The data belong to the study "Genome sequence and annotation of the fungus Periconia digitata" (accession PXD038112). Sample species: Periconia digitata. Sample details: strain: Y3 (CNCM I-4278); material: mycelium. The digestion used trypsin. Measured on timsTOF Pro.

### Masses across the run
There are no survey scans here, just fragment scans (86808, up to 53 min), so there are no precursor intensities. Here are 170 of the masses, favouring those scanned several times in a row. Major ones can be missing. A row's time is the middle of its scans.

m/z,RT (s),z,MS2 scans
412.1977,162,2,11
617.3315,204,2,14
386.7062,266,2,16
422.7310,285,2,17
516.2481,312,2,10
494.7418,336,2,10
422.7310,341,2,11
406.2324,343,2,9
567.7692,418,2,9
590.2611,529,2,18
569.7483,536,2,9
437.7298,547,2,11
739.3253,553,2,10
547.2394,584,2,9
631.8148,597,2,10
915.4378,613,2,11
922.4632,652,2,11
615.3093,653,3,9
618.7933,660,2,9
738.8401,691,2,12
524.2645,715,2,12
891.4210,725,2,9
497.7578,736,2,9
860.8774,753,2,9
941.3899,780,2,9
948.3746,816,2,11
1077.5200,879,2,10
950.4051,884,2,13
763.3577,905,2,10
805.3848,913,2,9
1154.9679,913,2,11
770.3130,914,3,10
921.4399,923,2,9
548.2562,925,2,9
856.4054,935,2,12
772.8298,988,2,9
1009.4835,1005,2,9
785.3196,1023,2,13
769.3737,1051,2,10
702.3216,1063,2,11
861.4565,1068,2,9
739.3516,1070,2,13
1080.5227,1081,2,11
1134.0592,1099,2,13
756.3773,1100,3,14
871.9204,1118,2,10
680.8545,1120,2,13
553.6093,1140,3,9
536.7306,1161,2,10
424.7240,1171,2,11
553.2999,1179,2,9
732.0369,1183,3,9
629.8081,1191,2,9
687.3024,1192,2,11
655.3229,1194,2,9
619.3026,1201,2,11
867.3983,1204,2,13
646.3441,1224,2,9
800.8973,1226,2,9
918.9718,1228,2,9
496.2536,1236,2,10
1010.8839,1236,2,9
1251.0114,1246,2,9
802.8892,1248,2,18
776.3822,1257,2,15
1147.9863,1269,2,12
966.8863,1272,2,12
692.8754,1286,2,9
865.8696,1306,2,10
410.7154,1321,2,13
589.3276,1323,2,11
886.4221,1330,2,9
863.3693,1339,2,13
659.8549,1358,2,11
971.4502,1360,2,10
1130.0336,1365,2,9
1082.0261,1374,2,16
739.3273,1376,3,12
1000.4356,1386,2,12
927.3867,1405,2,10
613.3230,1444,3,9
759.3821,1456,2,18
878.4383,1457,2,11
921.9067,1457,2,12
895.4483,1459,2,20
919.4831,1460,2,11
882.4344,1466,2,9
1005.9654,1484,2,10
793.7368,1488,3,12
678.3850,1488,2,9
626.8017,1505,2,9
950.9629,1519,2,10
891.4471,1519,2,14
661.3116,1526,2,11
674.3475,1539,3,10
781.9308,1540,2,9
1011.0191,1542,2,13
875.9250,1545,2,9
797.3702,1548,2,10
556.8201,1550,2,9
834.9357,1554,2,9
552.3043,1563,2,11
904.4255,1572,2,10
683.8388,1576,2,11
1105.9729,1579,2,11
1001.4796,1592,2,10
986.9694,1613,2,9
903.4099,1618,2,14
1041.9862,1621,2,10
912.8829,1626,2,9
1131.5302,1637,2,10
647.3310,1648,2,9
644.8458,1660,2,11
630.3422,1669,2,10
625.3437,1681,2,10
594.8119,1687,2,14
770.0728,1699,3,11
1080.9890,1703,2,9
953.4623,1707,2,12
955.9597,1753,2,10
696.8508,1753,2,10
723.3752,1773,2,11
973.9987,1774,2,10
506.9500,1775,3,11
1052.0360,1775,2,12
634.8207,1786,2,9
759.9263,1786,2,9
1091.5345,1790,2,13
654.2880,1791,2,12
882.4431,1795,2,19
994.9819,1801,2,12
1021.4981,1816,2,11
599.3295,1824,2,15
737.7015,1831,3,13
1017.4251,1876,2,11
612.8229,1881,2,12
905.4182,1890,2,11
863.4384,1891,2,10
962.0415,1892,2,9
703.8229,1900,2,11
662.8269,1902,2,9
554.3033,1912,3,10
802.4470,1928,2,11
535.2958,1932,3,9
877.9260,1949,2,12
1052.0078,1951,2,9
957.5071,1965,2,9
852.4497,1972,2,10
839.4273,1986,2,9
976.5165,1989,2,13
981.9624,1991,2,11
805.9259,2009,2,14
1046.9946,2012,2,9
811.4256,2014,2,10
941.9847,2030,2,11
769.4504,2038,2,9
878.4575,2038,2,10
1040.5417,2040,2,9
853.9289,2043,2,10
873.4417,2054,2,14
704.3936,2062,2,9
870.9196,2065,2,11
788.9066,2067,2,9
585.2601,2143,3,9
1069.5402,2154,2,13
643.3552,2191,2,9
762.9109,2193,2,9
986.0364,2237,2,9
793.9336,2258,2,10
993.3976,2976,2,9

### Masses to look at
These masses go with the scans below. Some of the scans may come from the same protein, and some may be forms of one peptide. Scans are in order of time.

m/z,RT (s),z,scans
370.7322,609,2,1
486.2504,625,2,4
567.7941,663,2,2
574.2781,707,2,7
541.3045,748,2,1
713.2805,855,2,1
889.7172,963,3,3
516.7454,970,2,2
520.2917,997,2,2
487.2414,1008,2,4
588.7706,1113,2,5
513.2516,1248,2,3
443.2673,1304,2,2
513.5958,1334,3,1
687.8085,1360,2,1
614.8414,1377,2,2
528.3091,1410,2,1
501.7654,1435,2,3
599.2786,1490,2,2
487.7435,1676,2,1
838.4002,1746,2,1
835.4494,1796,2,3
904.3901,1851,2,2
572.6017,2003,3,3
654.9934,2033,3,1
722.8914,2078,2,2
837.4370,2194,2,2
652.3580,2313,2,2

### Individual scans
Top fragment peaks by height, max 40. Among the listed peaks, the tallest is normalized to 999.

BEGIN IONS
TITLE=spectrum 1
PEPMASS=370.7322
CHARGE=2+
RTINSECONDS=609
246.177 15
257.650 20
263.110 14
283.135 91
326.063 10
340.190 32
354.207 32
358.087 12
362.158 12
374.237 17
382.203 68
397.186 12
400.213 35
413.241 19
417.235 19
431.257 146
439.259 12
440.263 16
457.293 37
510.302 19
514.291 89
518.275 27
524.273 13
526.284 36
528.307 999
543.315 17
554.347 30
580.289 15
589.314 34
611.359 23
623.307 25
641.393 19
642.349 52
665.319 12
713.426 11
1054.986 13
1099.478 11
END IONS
Marked peaks: y2 = 246.177, internal PGQ = 283.135, y3 = 374.237, internal PGQV = 382.203, y4 = 431.257, y5 = 528.307, y6 = 641.393
Assignment: VLPGQVK
P(correct): 0.99
Source protein: 26S proteasome regulatory subunit RPN2 (PDIGIT_LOCUS9031, A0A9W4XLF8)

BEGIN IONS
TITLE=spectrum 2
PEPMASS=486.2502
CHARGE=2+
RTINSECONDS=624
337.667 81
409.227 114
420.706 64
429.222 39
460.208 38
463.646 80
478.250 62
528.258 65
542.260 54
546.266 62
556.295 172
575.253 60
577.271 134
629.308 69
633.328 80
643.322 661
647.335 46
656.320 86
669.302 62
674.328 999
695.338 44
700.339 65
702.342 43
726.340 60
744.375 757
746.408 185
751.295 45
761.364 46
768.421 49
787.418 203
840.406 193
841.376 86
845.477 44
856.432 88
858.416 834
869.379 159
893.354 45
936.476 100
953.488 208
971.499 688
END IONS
Marked peaks: nothing assigned
Assignment: no reliable match

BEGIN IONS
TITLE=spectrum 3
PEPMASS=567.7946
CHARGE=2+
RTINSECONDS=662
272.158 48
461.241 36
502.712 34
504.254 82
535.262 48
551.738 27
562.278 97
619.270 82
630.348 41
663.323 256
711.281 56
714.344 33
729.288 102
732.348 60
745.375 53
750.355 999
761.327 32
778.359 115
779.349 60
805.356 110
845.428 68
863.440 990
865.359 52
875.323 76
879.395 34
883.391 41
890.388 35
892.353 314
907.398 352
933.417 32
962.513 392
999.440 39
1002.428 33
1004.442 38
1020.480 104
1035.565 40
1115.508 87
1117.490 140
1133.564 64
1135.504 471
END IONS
Marked peaks: b3 = 272.158, y5 = 562.278, y6 = 663.323, y7-H2O = 732.348, y7 = 750.355, y8-H2O = 845.428, y8 = 863.440, y9 = 962.513
Assignment: TAVLSTTAQDK
P(correct): 0.99
Source protein: 26S proteasome regulatory subunit RPN2 (PDIGIT_LOCUS9031, A0A9W4XLF8)

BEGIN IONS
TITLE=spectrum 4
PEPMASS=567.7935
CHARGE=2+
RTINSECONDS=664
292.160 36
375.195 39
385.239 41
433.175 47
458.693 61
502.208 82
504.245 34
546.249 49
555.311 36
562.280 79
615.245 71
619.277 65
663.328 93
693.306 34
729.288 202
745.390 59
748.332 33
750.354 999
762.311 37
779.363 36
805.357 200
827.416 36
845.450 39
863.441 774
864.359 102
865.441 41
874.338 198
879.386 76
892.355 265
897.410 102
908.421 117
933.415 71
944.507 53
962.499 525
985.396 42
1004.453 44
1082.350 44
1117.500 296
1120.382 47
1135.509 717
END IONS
The same precursor as scan 3 and at about the same time. The peaks in common include scan 3's y5, y6, y7, y8 and y9.
Marked peaks: b4 = 385.239, b6-H2O = 555.311, y5 = 562.280, y6 = 663.328, b8 = 745.390, y7 = 750.354, y8-H2O = 845.450, y8 = 863.441, y9-H2O = 944.507, y9 = 962.499
Assignment: TAVLSTTAQDK
P(correct): 0.99
Source protein: 26S proteasome regulatory subunit RPN2 (PDIGIT_LOCUS9031, A0A9W4XLF8)

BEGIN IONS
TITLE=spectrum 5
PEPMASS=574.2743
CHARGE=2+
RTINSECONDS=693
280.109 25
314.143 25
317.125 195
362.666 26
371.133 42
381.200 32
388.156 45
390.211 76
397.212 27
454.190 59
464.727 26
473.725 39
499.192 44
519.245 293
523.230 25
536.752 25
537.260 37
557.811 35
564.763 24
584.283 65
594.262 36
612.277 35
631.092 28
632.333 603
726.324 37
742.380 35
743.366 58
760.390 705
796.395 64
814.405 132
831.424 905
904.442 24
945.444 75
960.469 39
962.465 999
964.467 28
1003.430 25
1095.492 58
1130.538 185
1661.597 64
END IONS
Marked peaks: b3 = 317.125, b4-NH3 = 371.133, y3 = 390.211, b5-NH3 = 499.192, y4 = 519.245, b6-NH3 = 612.277, y5 = 632.333, y6-H2O = 742.380, y6-NH3 = 743.366, y6 = 760.390, y7-NH3 = 814.405, y7 = 831.424, y8-NH3 = 945.444, y8 = 962.465
Assignment: GQMAQLETNR
P(correct): 0.99
Source protein: Nucleic acid-binding protein (PDIGIT_LOCUS8224, A0A9W4UI58)

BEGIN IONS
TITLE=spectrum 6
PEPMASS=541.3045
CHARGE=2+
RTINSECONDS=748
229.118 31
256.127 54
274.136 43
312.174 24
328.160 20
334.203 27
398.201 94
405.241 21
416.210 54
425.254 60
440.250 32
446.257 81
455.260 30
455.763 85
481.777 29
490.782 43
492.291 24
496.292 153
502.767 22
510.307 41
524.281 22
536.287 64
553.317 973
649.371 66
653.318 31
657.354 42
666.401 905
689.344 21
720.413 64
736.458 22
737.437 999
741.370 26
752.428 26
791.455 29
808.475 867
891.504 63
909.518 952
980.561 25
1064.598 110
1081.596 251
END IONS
Marked peaks: b3-H2O = 256.127, b3 = 274.136, y2 = 312.174, b5-H2O = 398.201, b5 = 416.210, y3 = 425.254, y9-H2O++ = 446.257, y9++ = 455.260, y10-H2O++ = 481.777, y10++ = 490.782, y4 = 496.292, y5-NH3 = 536.287, y5 = 553.317, y6-NH3 = 649.371, b8 = 657.354, y6 = 666.401, y7-NH3 = 720.413, y7 = 737.437, b9-H2O = 752.428, y8-NH3 = 791.455, y8 = 808.475, y9-H2O = 891.504, y9 = 909.518, y10 = 980.561, precursor = 1081.596
Assignment: TATAALGAIHR
P(correct): 0.99
Source protein: 26S proteasome regulatory subunit RPN2 (PDIGIT_LOCUS9031, A0A9W4XLF8)

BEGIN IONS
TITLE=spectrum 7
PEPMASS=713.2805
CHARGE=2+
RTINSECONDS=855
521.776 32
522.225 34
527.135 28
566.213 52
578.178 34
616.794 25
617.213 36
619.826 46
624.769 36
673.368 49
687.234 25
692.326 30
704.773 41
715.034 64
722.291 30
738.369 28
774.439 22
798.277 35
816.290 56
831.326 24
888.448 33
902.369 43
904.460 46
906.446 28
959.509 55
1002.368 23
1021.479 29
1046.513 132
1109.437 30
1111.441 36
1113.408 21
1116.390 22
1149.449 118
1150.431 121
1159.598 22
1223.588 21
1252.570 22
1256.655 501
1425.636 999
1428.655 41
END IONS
Marked peaks: y9-H2O++ = 566.213, b5 = 687.234, precursor-NH3++ = 704.773, y6-NH3 = 722.291, b6-H2O = 798.277, b6 = 816.290, b9 = 1116.390, y9 = 1149.449
Assignment: FESC[Carbamidomethyl]YEQGDYK
P(correct): 0.65
Source protein: 26S proteasome regulatory subunit RPN2 (PDIGIT_LOCUS9031, A0A9W4XLF8), if the peptide is right

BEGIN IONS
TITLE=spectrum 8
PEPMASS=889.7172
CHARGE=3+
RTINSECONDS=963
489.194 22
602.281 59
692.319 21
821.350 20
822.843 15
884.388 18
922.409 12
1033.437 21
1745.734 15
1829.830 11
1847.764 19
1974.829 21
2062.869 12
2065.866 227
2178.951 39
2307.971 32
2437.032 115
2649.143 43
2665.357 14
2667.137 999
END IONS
Marked peaks: b4 = 489.194, b5 = 602.281, y7 = 692.319, y8 = 821.350, b14++ = 822.843, y9 = 922.409, y19++ = 1033.437, b15 = 1745.734, b18 = 2062.869, y19 = 2065.866, y20 = 2178.951, y21 = 2307.971, y22 = 2437.032, precursor = 2667.137
Assignment: VMEELPTDDKNEENTTESGDASQK
P(correct): 0.90
Source protein: 26S proteasome regulatory subunit RPN2 (PDIGIT_LOCUS9031, A0A9W4XLF8)

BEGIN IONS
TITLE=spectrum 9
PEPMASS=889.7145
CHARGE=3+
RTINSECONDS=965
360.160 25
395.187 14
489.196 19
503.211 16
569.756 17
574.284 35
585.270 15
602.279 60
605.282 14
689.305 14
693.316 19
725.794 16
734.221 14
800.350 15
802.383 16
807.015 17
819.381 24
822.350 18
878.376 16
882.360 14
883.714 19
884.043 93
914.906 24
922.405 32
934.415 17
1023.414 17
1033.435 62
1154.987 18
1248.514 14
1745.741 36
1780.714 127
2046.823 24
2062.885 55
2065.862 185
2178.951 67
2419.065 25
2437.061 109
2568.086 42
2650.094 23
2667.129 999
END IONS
The same precursor as scan 8 and at about the same time. The peaks in common include that scan's b5, b15, b18, y9, y19, y19++, y20 and y22.
Marked peaks: b3 = 360.160, b4 = 489.196, internal MEEL = 503.211, a5 = 574.284, b5 = 602.279, y6 = 605.282, y13-H2O++ = 689.305, y15++ = 819.381, precursor-H2O+++ = 883.714, precursor-NH3+++ = 884.043, b16-H2O++ = 914.906, y9 = 922.405, b18-NH3++ = 1023.414, y19++ = 1033.435, y12-H2O = 1248.514, b15 = 1745.741, b18 = 2062.885, y19 = 2065.862, y20 = 2178.951, y22-H2O = 2419.065, y22 = 2437.061, y23 = 2568.086, precursor = 2667.129
Assignment: VMEELPTDDKNEENTTESGDASQK
P(correct): 0.90
Source protein: 26S proteasome regulatory subunit RPN2 (PDIGIT_LOCUS9031, A0A9W4XLF8)

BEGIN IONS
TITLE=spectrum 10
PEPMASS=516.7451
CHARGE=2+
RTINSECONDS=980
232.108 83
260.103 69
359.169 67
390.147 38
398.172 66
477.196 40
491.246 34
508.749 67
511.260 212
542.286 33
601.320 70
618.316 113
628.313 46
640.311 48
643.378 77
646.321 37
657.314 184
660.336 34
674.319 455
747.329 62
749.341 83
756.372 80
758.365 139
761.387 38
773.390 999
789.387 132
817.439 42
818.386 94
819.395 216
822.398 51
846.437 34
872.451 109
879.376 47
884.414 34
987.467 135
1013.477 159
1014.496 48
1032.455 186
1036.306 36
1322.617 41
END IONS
Marked peaks: a2 = 232.108, b2 = 260.103, b3 = 359.169, y3 = 398.172, y4 = 511.260, y5 = 674.319, b6 = 749.341, y6-NH3 = 756.372, y6 = 773.390, y7 = 872.451
Assignment: C[Carbamidomethyl]VVYLNQH
P(correct): 0.99
Source protein: 26S proteasome regulatory subunit RPN2 (PDIGIT_LOCUS9031, A0A9W4XLF8)

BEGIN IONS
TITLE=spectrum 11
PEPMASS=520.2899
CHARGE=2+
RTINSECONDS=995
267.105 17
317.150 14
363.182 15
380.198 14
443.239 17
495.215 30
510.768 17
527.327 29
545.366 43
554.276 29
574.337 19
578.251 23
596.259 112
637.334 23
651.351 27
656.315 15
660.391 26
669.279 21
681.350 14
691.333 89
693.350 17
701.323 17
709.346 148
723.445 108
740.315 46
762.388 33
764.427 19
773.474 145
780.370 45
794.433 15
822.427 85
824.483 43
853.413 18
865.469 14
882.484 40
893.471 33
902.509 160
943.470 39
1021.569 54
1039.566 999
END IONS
Marked peaks: b2 = 267.105, b3 = 380.198, y8-NH3++ = 443.239, b4 = 495.215, y5 = 545.366, b5-H2O = 578.251, b5 = 596.259, y6 = 660.391, a6 = 681.350, b6-H2O = 691.333, b6 = 709.346, y7 = 773.474, a7 = 794.433, b7 = 822.427, a8 = 865.469, b8 = 893.471, y8 = 902.509, precursor = 1039.566
Assignment: HEIDTILAK
P(correct): 0.99
Source protein: DUF155 domain-containing protein (PDIGIT_LOCUS12162, A0A9W4ULT7)

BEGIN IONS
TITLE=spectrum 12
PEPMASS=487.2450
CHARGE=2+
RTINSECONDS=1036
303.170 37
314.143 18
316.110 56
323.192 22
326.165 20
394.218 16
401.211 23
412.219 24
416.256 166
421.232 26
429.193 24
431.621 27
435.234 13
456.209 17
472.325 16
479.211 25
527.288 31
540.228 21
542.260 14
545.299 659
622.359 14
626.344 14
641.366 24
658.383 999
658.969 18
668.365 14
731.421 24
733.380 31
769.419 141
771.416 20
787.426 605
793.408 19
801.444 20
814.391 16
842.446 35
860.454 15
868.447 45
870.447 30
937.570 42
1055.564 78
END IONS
Marked peaks: y2 = 303.170, b3 = 316.110, y6++ = 394.218, y3 = 416.256, b4 = 429.193, y4-H2O = 527.288, b5-H2O = 540.228, y4 = 545.299, y5-NH3 = 641.366, y5 = 658.383, y6-H2O = 769.419, y6 = 787.426
Assignment: DAEIELQR
P(correct): 0.99
Source protein: Nucleic acid-binding protein (PDIGIT_LOCUS8224, A0A9W4UI58)

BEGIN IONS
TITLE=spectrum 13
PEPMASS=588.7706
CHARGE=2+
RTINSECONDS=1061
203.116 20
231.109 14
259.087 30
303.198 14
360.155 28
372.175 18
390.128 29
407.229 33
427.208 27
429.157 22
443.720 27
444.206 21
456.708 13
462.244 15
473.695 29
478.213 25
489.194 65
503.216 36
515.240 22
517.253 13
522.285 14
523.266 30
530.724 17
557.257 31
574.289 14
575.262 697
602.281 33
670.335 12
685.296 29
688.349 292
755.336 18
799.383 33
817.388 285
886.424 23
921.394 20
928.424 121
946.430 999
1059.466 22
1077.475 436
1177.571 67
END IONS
Compared with scan 9, this peptide measures about 1490.60 Da lighter. Shared peaks include scan 9's b3, b4 and b5. Shifted by that mass: that scan's y19 to 575.262 (y5 here), y20 to 688.349 (y6 here), y23 to 1077.475 (y9 here).
Marked peaks: a2 = 203.116, b3 = 360.155, internal EEL = 372.175, internal MEE = 390.128, internal PTDD = 429.157, y4 = 478.213, b4 = 489.194, internal MEEL = 503.216, y9-NH3++ = 530.724, y5-H2O = 557.257, a5 = 574.289, y5 = 575.262, b5 = 602.281, y6-H2O = 670.335, y6 = 688.349, y7-H2O = 799.383, y7 = 817.388, y8-H2O = 928.424, y8 = 946.430, y9-H2O = 1059.466, y9 = 1077.475
Assignment: VMEELPTDDK
P(correct): 0.99
Source protein: 26S proteasome regulatory subunit RPN2 (PDIGIT_LOCUS9031, A0A9W4XLF8)

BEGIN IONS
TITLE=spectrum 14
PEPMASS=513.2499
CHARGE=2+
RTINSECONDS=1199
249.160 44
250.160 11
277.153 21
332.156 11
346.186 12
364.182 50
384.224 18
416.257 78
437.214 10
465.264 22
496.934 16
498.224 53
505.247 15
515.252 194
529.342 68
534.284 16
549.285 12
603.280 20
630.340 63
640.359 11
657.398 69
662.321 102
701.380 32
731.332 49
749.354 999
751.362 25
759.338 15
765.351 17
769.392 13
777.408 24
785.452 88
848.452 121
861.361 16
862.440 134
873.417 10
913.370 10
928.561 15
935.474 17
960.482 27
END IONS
Marked peaks: a2 = 249.160, b2 = 277.153, internal SFP = 332.156, b3 = 364.182, y4-NH3 = 498.224, y4 = 515.252, y5 = 662.321, y6-H2O = 731.332, y6 = 749.354, y7 = 862.440
Assignment: YISFPQDR
P(correct): 0.99
Source protein: 26S proteasome regulatory subunit RPN2 (PDIGIT_LOCUS9031, A0A9W4XLF8)

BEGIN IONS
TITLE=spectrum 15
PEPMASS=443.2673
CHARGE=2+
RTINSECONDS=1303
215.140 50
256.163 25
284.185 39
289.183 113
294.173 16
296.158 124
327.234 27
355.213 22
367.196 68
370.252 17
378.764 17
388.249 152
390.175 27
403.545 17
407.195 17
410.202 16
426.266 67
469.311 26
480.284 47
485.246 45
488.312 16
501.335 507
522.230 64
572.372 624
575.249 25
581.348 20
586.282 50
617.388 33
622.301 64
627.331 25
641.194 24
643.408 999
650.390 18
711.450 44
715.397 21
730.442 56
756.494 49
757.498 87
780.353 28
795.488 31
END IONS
Marked peaks: a2 = 215.140, internal LAA = 256.163, y3 = 289.183, b3-H2O = 296.158, b4-H2O = 367.196, y4 = 388.249, b5-H2O = 480.284, y5 = 501.335, y6 = 572.372, y7 = 643.408, b7-H2O = 650.390, y8 = 756.494
Assignment: ELAALVAAK
P(correct): 0.99
Source protein: 26S proteasome regulatory subunit RPN2 (PDIGIT_LOCUS9031, A0A9W4XLF8)

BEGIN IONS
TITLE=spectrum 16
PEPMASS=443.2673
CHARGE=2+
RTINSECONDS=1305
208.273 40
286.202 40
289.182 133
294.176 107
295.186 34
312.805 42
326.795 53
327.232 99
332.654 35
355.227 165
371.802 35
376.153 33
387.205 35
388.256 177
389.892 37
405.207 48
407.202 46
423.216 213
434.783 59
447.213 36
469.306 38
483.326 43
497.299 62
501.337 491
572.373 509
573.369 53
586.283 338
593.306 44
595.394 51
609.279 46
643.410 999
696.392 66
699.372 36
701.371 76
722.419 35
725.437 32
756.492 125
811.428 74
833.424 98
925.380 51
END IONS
The same precursor as scan 15 and at about the same time. Shared peaks include scan 15's y3, y4, y5, y6, y7 and y8.
Marked peaks: y3 = 289.182, y4 = 388.256, y5 = 501.337, y6 = 572.373, y7 = 643.410, y8 = 756.492
Assignment: ELAALVAAK
P(correct): 0.99
Source protein: 26S proteasome regulatory subunit RPN2 (PDIGIT_LOCUS9031, A0A9W4XLF8)

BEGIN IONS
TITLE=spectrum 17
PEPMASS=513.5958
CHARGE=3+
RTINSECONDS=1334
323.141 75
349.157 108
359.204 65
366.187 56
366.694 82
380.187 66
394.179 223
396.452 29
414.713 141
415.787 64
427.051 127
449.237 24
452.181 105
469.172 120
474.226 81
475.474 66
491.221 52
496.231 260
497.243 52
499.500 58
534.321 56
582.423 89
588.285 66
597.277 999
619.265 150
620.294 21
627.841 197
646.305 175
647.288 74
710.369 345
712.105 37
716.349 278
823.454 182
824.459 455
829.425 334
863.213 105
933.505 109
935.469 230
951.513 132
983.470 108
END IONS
Marked peaks: b3 = 323.141, a4 = 366.187, b4 = 394.179, internal ITSF = 449.237, y4 = 496.231, b6 = 588.285, y5 = 597.277, y6 = 710.369, b7 = 716.349, y7 = 823.454, b8 = 829.425, y8-H2O = 933.505, y8 = 951.513
Assignment: ANHAPPQLITSFDK
P(correct): 0.99
Source protein: 26S proteasome regulatory subunit RPN2 (PDIGIT_LOCUS9031, A0A9W4XLF8)

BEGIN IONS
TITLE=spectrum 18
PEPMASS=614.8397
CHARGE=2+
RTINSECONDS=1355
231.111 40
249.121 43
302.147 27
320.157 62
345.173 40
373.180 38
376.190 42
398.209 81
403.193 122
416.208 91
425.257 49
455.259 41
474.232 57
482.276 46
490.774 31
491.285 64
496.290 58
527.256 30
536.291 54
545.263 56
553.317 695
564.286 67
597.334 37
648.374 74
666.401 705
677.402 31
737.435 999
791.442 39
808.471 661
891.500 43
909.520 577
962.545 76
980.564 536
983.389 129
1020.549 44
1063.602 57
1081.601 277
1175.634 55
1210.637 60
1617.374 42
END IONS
Against scan 6, this peptide measures about 147.07 Da heavier. Shared peaks include scan 6's y5, y6, y7, y8, y9, y9++, y10 and y10++.
Marked peaks: b2-H2O = 231.111, b2 = 249.121, b3-H2O = 302.147, b3 = 320.157, internal TATA = 345.173, b4-H2O = 403.193, y3 = 425.257, y9++ = 455.259, b5-H2O = 474.232, y10++ = 490.774, y4 = 496.290, y5-NH3 = 536.291, b6-H2O = 545.263, y5 = 553.317, y6 = 666.401, y7 = 737.435, y8-NH3 = 791.442, y8 = 808.471, y9-H2O = 891.500, y9 = 909.520, y10-H2O = 962.545, y10 = 980.564, y11-H2O = 1063.602, y11 = 1081.601
Assignment: FTATAALGAIHR
P(correct): 0.99
Source protein: 26S proteasome regulatory subunit RPN2 (PDIGIT_LOCUS9031, A0A9W4XLF8)

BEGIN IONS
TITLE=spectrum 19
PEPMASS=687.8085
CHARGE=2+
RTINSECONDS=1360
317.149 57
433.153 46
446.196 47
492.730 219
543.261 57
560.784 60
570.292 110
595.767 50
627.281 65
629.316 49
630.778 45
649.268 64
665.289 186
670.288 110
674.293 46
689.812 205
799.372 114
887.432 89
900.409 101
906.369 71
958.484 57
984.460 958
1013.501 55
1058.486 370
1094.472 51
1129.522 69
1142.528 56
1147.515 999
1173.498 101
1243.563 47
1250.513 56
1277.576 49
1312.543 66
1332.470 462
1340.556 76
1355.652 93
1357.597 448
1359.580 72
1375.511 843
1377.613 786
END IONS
Marked peaks: y8-NH3++ = 492.730, y6 = 799.372, y7 = 900.409, b9 = 906.369, y9 = 1058.486, y10 = 1129.522, y11 = 1243.563
Assignment: MNAGTTNDTFFR
P(correct): 0.99
Source protein: 26S proteasome regulatory subunit RPN2 (PDIGIT_LOCUS9031, A0A9W4XLF8)

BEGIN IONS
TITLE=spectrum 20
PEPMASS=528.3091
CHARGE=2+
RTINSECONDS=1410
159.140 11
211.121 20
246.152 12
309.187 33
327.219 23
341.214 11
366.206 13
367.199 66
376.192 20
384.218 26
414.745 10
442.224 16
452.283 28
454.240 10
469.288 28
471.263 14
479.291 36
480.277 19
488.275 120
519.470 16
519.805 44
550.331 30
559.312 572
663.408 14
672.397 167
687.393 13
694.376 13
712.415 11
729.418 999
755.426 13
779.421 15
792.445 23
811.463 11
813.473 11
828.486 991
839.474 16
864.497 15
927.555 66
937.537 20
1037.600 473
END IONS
Marked peaks: y2 = 246.152, b3-H2O = 309.187, internal VGIA = 341.214, b4-H2O = 366.206, b4-NH3 = 367.199, b4 = 384.218, y8++ = 414.745, b5-H2O = 479.291, b5-NH3 = 480.277, y4 = 488.275, b6-H2O = 550.331, y5 = 559.312, b7-H2O = 663.408, y6 = 672.397, y7 = 729.418, b8-H2O = 792.445, y8-NH3 = 811.463, y8 = 828.486, y9 = 927.555
Assignment: QVVGIAIEAR
P(correct): 0.99
Source protein: 26S proteasome regulatory subunit RPN2 (PDIGIT_LOCUS9031, A0A9W4XLF8)

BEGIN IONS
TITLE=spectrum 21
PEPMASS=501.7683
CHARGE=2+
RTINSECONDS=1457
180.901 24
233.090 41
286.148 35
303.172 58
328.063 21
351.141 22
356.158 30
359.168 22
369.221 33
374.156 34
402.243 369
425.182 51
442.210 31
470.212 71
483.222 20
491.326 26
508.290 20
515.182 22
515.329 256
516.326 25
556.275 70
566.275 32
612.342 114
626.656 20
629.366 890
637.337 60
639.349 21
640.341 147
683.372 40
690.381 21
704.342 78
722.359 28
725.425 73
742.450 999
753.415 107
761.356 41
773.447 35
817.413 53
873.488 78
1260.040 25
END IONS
Marked peaks: a2 = 233.090, y2-NH3 = 286.148, y2 = 303.172, b3-H2O = 356.158, internal MLN = 359.168, y3 = 402.243, y4 = 515.329, y5-NH3 = 612.342, y5 = 629.366, y6-NH3 = 725.425, y6 = 742.450, y7 = 873.488
Assignment: EMLNLVQR
P(correct): 0.99
Source protein: DUF155 domain-containing protein (PDIGIT_LOCUS12162, A0A9W4ULT7)

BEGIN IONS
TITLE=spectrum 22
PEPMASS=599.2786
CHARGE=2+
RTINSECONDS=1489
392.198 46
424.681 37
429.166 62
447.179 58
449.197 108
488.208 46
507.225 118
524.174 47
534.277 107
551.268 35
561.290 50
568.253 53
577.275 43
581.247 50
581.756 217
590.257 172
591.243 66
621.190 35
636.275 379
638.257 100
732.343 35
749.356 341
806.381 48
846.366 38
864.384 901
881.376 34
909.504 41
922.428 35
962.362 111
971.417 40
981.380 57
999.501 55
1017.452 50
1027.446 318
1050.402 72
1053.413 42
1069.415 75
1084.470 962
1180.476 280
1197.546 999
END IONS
Marked peaks: b4 = 449.197, y4 = 507.225, y5 = 636.275, y6 = 749.356, y7-H2O = 846.366, y7 = 864.384, y8 = 1027.446, y9 = 1084.470, precursor = 1197.546
Assignment: IGYDLENMSR
P(correct): 0.99
Source protein: 26S proteasome regulatory subunit RPN2 (PDIGIT_LOCUS9031, A0A9W4XLF8)

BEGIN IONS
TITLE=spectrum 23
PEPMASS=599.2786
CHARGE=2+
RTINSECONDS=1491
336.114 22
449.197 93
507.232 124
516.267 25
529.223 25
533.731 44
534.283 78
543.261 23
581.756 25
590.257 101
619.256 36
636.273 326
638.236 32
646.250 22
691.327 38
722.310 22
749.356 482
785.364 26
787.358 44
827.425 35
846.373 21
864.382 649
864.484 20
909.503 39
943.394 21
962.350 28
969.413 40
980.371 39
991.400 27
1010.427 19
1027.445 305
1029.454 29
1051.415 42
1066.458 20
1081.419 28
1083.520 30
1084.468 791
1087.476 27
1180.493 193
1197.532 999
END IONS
The same precursor as scan 22 and at about the same time. Recurring here: that scan's b4, y4, y5, y6, y7, y8 and y9.
Marked peaks: internal GYD = 336.114, b4 = 449.197, y4 = 507.232, y9-H2O++ = 533.731, y5 = 636.273, b6 = 691.327, y6 = 749.356, b7-H2O = 787.358, y7-H2O = 846.373, y7 = 864.382, y8-NH3 = 1010.427, y8 = 1027.445, y9-H2O = 1066.458, y9 = 1084.468
Assignment: IGYDLENMSR
P(correct): 0.99
Source protein: 26S proteasome regulatory subunit RPN2 (PDIGIT_LOCUS9031, A0A9W4XLF8)

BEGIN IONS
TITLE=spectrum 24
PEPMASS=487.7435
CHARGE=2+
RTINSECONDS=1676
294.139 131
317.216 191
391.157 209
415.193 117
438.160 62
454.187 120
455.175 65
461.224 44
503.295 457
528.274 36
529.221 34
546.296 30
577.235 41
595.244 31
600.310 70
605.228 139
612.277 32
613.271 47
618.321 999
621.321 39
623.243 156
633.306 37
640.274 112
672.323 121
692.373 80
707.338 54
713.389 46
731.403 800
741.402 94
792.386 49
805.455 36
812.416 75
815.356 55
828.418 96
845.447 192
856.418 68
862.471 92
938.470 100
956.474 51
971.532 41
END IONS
Marked peaks: y3 = 317.216, internal LDW = 415.193, b4-H2O = 454.187, b4-NH3 = 455.175, y4 = 503.295, y5-H2O = 600.310, y5 = 618.321, b5-H2O = 640.274, y6-H2O = 713.389, y6 = 731.403, y7-NH3 = 828.418, y7 = 845.447
Assignment: ENLDWLGK
P(correct): 0.98
Source protein: 26S proteasome regulatory subunit RPN2 (PDIGIT_LOCUS9031, A0A9W4XLF8)

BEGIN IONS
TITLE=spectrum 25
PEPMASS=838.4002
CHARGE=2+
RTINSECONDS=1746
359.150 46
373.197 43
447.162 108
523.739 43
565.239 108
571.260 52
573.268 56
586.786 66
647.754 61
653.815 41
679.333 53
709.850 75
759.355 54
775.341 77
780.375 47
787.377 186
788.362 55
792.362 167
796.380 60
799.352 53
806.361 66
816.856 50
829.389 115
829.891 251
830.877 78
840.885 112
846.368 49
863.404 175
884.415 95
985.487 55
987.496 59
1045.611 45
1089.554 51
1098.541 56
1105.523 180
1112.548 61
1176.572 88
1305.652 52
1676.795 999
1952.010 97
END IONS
Marked peaks: y3-H2O = 359.150, y5 = 565.239, b5 = 571.260, y13++ = 709.850, y7-NH3 = 775.341, y7 = 792.362, b7-NH3 = 796.380, precursor-H2O++ = 829.389, precursor-NH3++ = 829.891, y8-NH3 = 846.368, y8 = 863.404, b8 = 884.415, y10 = 1105.523, y11 = 1176.572
Assignment: QEIEAELANISTDDK
P(correct): 0.90
Source protein: DUF155 domain-containing protein (PDIGIT_LOCUS12162, A0A9W4ULT7)

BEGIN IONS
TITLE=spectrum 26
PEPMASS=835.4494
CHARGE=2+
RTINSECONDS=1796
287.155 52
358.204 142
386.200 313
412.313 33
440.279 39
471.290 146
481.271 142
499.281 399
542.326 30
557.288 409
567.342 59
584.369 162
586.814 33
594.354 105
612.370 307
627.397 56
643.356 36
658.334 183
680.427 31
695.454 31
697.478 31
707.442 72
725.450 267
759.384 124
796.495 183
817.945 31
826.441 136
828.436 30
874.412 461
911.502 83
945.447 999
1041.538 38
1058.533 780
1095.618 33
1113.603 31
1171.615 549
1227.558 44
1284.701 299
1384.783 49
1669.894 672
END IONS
Marked peaks: a5 = 358.204, b5 = 386.200, a6 = 471.290, b6-H2O = 481.271, b6 = 499.281, y5 = 557.288, a7 = 584.369, b7-H2O = 594.354, b7 = 612.370, y6 = 658.334, b8-H2O = 707.442, b8 = 725.450, y7 = 759.384, b9 = 796.495, precursor-H2O++ = 826.441, y8 = 874.412, b10 = 911.502, y9 = 945.447, y10 = 1058.533, b12-H2O = 1095.618, b12 = 1113.603, y11 = 1171.615, y12 = 1284.701, precursor = 1669.894
Assignment: ATGGVILLADTTPSEPK
P(correct): 0.99
Source protein: 26S proteasome regulatory subunit RPN2 (PDIGIT_LOCUS9031, A0A9W4XLF8)

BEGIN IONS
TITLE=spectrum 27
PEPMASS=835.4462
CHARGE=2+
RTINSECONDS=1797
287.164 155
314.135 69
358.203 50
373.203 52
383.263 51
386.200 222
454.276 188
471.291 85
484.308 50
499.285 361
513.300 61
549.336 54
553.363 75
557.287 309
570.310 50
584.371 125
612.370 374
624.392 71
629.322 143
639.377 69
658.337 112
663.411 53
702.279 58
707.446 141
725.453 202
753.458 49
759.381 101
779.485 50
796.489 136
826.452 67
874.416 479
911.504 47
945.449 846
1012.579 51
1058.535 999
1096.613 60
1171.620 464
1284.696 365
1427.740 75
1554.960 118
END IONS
Same precursor as scan 26 and at about the same time. The peaks in common include scan 26's y5, y6, y7, y8, y9, y10, y11 and y12.
Marked peaks: internal PSE = 314.135, y3 = 373.203, internal GVIL = 383.263, b5 = 386.200, a6 = 471.291, b6 = 499.285, y5 = 557.287, a7 = 584.371, b7 = 612.370, y6 = 658.337, b8-H2O = 707.446, b8 = 725.453, y7 = 759.381, b9 = 796.489, precursor-H2O++ = 826.452, y8 = 874.416, b10 = 911.504, y9 = 945.449, b11 = 1012.579, y10 = 1058.535, y11 = 1171.620, y12 = 1284.696
Assignment: ATGGVILLADTTPSEPK
P(correct): 0.99
Source protein: 26S proteasome regulatory subunit RPN2 (PDIGIT_LOCUS9031, A0A9W4XLF8)

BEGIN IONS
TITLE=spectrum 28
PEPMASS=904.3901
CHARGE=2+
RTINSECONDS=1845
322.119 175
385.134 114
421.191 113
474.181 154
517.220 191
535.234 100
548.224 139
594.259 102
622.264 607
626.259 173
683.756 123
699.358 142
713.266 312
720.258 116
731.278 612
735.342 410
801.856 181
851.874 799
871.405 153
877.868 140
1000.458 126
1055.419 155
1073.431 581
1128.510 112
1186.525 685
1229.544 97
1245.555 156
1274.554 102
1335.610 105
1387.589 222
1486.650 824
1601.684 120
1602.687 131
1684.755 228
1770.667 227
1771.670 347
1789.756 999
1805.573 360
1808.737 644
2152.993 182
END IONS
Marked peaks: y3 = 322.119, y4 = 421.191, b5 = 474.181, y5-H2O = 517.220, y5 = 535.234, y6 = 622.264, b8-H2O = 713.266, b8 = 731.278, y7 = 735.342, b12-H2O = 1055.419, b12 = 1073.431, b13 = 1186.525, y13-H2O = 1245.555, b15 = 1387.589, b16 = 1486.650, b17 = 1601.684, b17 iso1 = 1602.687
Assignment: AASDEAGEGDGLLSNVDTS
P(correct): 0.90
Source protein: 26S proteasome regulatory subunit RPN2 (PDIGIT_LOCUS9031, A0A9W4XLF8)

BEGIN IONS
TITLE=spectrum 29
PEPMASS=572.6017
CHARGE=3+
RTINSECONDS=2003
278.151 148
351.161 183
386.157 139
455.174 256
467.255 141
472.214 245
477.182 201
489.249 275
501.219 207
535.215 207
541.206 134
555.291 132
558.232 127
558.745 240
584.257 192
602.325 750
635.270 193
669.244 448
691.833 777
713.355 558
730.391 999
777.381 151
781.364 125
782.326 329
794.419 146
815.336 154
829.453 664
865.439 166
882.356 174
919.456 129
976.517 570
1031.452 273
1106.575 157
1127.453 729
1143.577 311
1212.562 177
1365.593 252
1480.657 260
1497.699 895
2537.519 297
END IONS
Marked peaks: nothing assigned
Assignment: unassigned

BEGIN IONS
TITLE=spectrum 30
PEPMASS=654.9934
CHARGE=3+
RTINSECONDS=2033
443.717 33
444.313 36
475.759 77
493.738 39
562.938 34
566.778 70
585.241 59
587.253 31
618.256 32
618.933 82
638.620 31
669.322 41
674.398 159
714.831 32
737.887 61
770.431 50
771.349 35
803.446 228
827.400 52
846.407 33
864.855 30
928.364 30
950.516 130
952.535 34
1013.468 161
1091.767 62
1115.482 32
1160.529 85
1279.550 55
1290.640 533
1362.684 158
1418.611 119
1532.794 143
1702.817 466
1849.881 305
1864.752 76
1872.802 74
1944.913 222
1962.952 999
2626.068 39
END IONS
Marked peaks: y4 = 444.313, y8++ = 475.759, y12++ = 669.322, y6 = 674.398, y7 = 803.446, b7 = 827.400, y8 = 950.516, b9 = 1013.468, b10 = 1160.529, b12 = 1418.611, y15 = 1702.817, y16 = 1849.881
Assignment: LFDIHNSGEFEETILAK
P(correct): 0.99
Source protein: 26S proteasome regulatory subunit RPN2 (PDIGIT_LOCUS9031, A0A9W4XLF8)

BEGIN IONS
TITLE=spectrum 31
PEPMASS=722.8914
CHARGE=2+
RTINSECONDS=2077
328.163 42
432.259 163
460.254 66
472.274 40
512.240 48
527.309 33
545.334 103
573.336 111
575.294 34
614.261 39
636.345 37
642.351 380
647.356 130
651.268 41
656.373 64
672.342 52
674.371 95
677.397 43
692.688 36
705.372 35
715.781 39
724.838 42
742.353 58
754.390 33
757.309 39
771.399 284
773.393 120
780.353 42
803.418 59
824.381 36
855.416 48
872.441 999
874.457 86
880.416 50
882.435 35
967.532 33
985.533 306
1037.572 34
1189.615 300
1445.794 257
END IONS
Marked peaks: a5 = 432.259, b5 = 460.254, b6 = 573.336, y6 = 642.351, b7-H2O = 656.373, b7 = 674.371, y7 = 771.399, b8 = 803.418, y8-NH3 = 855.416, y8 = 872.441, y9-H2O = 967.532, y9 = 985.533, y11 = 1189.615
Assignment: GVVGFLTEPDAALR
P(correct): 0.90
Source protein: 26S proteasome regulatory subunit RPN2 (PDIGIT_LOCUS9031, A0A9W4XLF8)

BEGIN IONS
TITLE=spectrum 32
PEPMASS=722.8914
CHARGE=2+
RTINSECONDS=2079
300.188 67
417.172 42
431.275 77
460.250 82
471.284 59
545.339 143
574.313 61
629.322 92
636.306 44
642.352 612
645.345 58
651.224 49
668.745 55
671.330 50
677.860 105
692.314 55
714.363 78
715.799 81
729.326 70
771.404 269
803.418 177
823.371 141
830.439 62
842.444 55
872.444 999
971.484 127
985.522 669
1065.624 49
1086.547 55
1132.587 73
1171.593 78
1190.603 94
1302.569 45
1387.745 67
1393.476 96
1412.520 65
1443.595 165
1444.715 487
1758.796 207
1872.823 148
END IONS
Same precursor as scan 31 and at about the same time. Shared peaks include that scan's b5, b8, y6, y7, y8 and y9.
Marked peaks: b5 = 460.250, y6 = 642.352, precursor-NH3++ = 714.363, y7 = 771.404, b8 = 803.418, y8 = 872.444, y9 = 985.522, b11 = 1086.547, y10 = 1132.587, y11-H2O = 1171.593, y13 = 1387.745
Assignment: GVVGFLTEPDAALR
P(correct): 0.99
Source protein: 26S proteasome regulatory subunit RPN2 (PDIGIT_LOCUS9031, A0A9W4XLF8)

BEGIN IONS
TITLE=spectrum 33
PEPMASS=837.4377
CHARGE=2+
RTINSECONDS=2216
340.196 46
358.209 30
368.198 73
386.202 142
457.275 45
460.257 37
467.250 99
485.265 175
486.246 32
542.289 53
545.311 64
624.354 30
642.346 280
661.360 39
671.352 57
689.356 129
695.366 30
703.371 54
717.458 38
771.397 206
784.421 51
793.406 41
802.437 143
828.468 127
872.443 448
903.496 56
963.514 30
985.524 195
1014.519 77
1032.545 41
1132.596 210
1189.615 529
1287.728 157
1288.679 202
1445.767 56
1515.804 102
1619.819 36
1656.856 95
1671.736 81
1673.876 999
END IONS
Relative to scan 31, the neutral mass is about 229.09 Da heavier. Shared peaks include that scan's y6, y7, y8, y9 and y11. Shifted by that mass: that scan's b5 to 689.356 (b8 here), b6 to 802.437 (b9 here).
Marked peaks: a5 = 358.209, b5-H2O = 368.198, b5 = 386.202, a6 = 457.275, b6-H2O = 467.250, b6 = 485.265, b7 = 542.289, y5 = 545.311, y6-H2O = 624.354, y6 = 642.346, a8 = 661.360, b8-H2O = 671.352, b8 = 689.356, y7 = 771.397, b9-H2O = 784.421, b9 = 802.437, y8 = 872.443, b10 = 903.496, y9 = 985.524, b11-H2O = 1014.519, b11 = 1032.545, y10 = 1132.596, y11 = 1189.615, y12 = 1288.679, y15 = 1515.804, precursor = 1673.876
Assignment: SAAGVVGFLTEPDAALR
P(correct): 0.99
Source protein: 26S proteasome regulatory subunit RPN2 (PDIGIT_LOCUS9031, A0A9W4XLF8)

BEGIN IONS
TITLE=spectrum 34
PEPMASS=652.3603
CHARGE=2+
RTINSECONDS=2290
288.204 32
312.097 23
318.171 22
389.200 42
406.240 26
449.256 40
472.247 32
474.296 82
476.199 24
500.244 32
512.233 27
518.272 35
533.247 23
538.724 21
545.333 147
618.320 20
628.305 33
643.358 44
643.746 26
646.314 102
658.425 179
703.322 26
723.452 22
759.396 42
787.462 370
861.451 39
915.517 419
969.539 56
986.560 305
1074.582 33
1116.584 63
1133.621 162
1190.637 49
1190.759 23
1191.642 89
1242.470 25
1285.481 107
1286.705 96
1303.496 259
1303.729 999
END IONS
Marked peaks: y2 = 288.204, y8-H2O++ = 449.256, y4 = 474.296, b5-NH3 = 500.244, y5 = 545.333, a6 = 618.320, b6-H2O = 628.305, precursor-H2O++ = 643.358, b6 = 646.314, y6 = 658.425, b7 = 759.396, y7 = 787.462, y8 = 915.517, y9-NH3 = 969.539, y9 = 986.560, y10-NH3 = 1116.584, y10 = 1133.621, y11 = 1190.637, precursor = 1303.729
Assignment: IGFAQEIASVLR
P(correct): 0.99
Source protein: DUF155 domain-containing protein (PDIGIT_LOCUS12162, A0A9W4ULT7)

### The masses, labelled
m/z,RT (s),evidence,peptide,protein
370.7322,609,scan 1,VLPGQVK,26S proteasome regulatory subunit RPN2 (A0A9W4XLF8)
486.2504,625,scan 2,unlabelled,-
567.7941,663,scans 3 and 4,TAVLSTTAQDK,26S proteasome regulatory subunit RPN2 (A0A9W4XLF8)
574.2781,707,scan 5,GQMAQLETNR,Nucleic acid-binding protein (A0A9W4UI58)
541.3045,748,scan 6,TATAALGAIHR,26S proteasome regulatory subunit RPN2 (A0A9W4XLF8)
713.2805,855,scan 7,FESC[Carbamidomethyl]YEQGDYK (uncertain),"26S proteasome regulatory subunit RPN2 (A0A9W4XLF8), if the peptide is right"
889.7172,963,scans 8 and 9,VMEELPTDDKNEENTTESGDASQK,26S proteasome regulatory subunit RPN2 (A0A9W4XLF8)
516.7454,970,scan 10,C[Carbamidomethyl]VVYLNQH,26S proteasome regulatory subunit RPN2 (A0A9W4XLF8)
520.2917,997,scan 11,HEIDTILAK,DUF155 domain-containing protein (A0A9W4ULT7)
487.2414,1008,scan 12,DAEIELQR,Nucleic acid-binding protein (A0A9W4UI58)
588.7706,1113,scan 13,VMEELPTDDK,26S proteasome regulatory subunit RPN2 (A0A9W4XLF8)
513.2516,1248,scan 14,YISFPQDR,26S proteasome regulatory subunit RPN2 (A0A9W4XLF8)
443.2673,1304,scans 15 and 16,ELAALVAAK,26S proteasome regulatory subunit RPN2 (A0A9W4XLF8)
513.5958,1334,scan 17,ANHAPPQLITSFDK,26S proteasome regulatory subunit RPN2 (A0A9W4XLF8)
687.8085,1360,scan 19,MNAGTTNDTFFR,26S proteasome regulatory subunit RPN2 (A0A9W4XLF8)
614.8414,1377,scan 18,FTATAALGAIHR,26S proteasome regulatory subunit RPN2 (A0A9W4XLF8)
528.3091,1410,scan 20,QVVGIAIEAR,26S proteasome regulatory subunit RPN2 (A0A9W4XLF8)
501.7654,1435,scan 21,EMLNLVQR,DUF155 domain-containing protein (A0A9W4ULT7)
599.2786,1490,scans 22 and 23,IGYDLENMSR,26S proteasome regulatory subunit RPN2 (A0A9W4XLF8)
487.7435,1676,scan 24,ENLDWLGK,26S proteasome regulatory subunit RPN2 (A0A9W4XLF8)
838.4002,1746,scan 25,QEIEAELANISTDDK,DUF155 domain-containing protein (A0A9W4ULT7)
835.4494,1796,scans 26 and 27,ATGGVILLADTTPSEPK,26S proteasome regulatory subunit RPN2 (A0A9W4XLF8)
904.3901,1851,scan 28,AASDEAGEGDGLLSNVDTS,26S proteasome regulatory subunit RPN2 (A0A9W4XLF8)
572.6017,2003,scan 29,unlabelled,-
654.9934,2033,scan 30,LFDIHNSGEFEETILAK,26S proteasome regulatory subunit RPN2 (A0A9W4XLF8)
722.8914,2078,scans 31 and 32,GVVGFLTEPDAALR,26S proteasome regulatory subunit RPN2 (A0A9W4XLF8)
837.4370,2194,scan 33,SAAGVVGFLTEPDAALR,26S proteasome regulatory subunit RPN2 (A0A9W4XLF8)
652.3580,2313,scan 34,IGFAQEIASVLR,DUF155 domain-containing protein (A0A9W4ULT7)

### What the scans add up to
- Scans 1, 3, 4, 6, 8, 9, 10, 13, 14, 15, 16, 17, 18, 19, 20, 22, 23, 24, 26, 27, 28, 30, 31, 32 and 33: 19 peptides of 26S proteasome regulatory subunit RPN2 (PDIGIT_LOCUS9031, A0A9W4XLF8). These scans cover residues 6-22, 60-68, 89-105, 126-139, 226-235, 312-319, 360-402, 480-499, 506-517, 935-945, 1005-1029 and 1036-1052 of its 1121 residues. Scan 7 may belong here too.
- Scans 5 and 12: 2 peptides of Nucleic acid-binding protein (PDIGIT_LOCUS8224, A0A9W4UI58). These scans cover residues 187-196 and 208-215 of its 223 residues.
- Scans 11, 21, 25 and 34: 4 peptides of DUF155 domain-containing protein (PDIGIT_LOCUS12162, A0A9W4ULT7). These scans cover residues 59-73, 195-202, 265-273 and 388-399 of its 665 residues.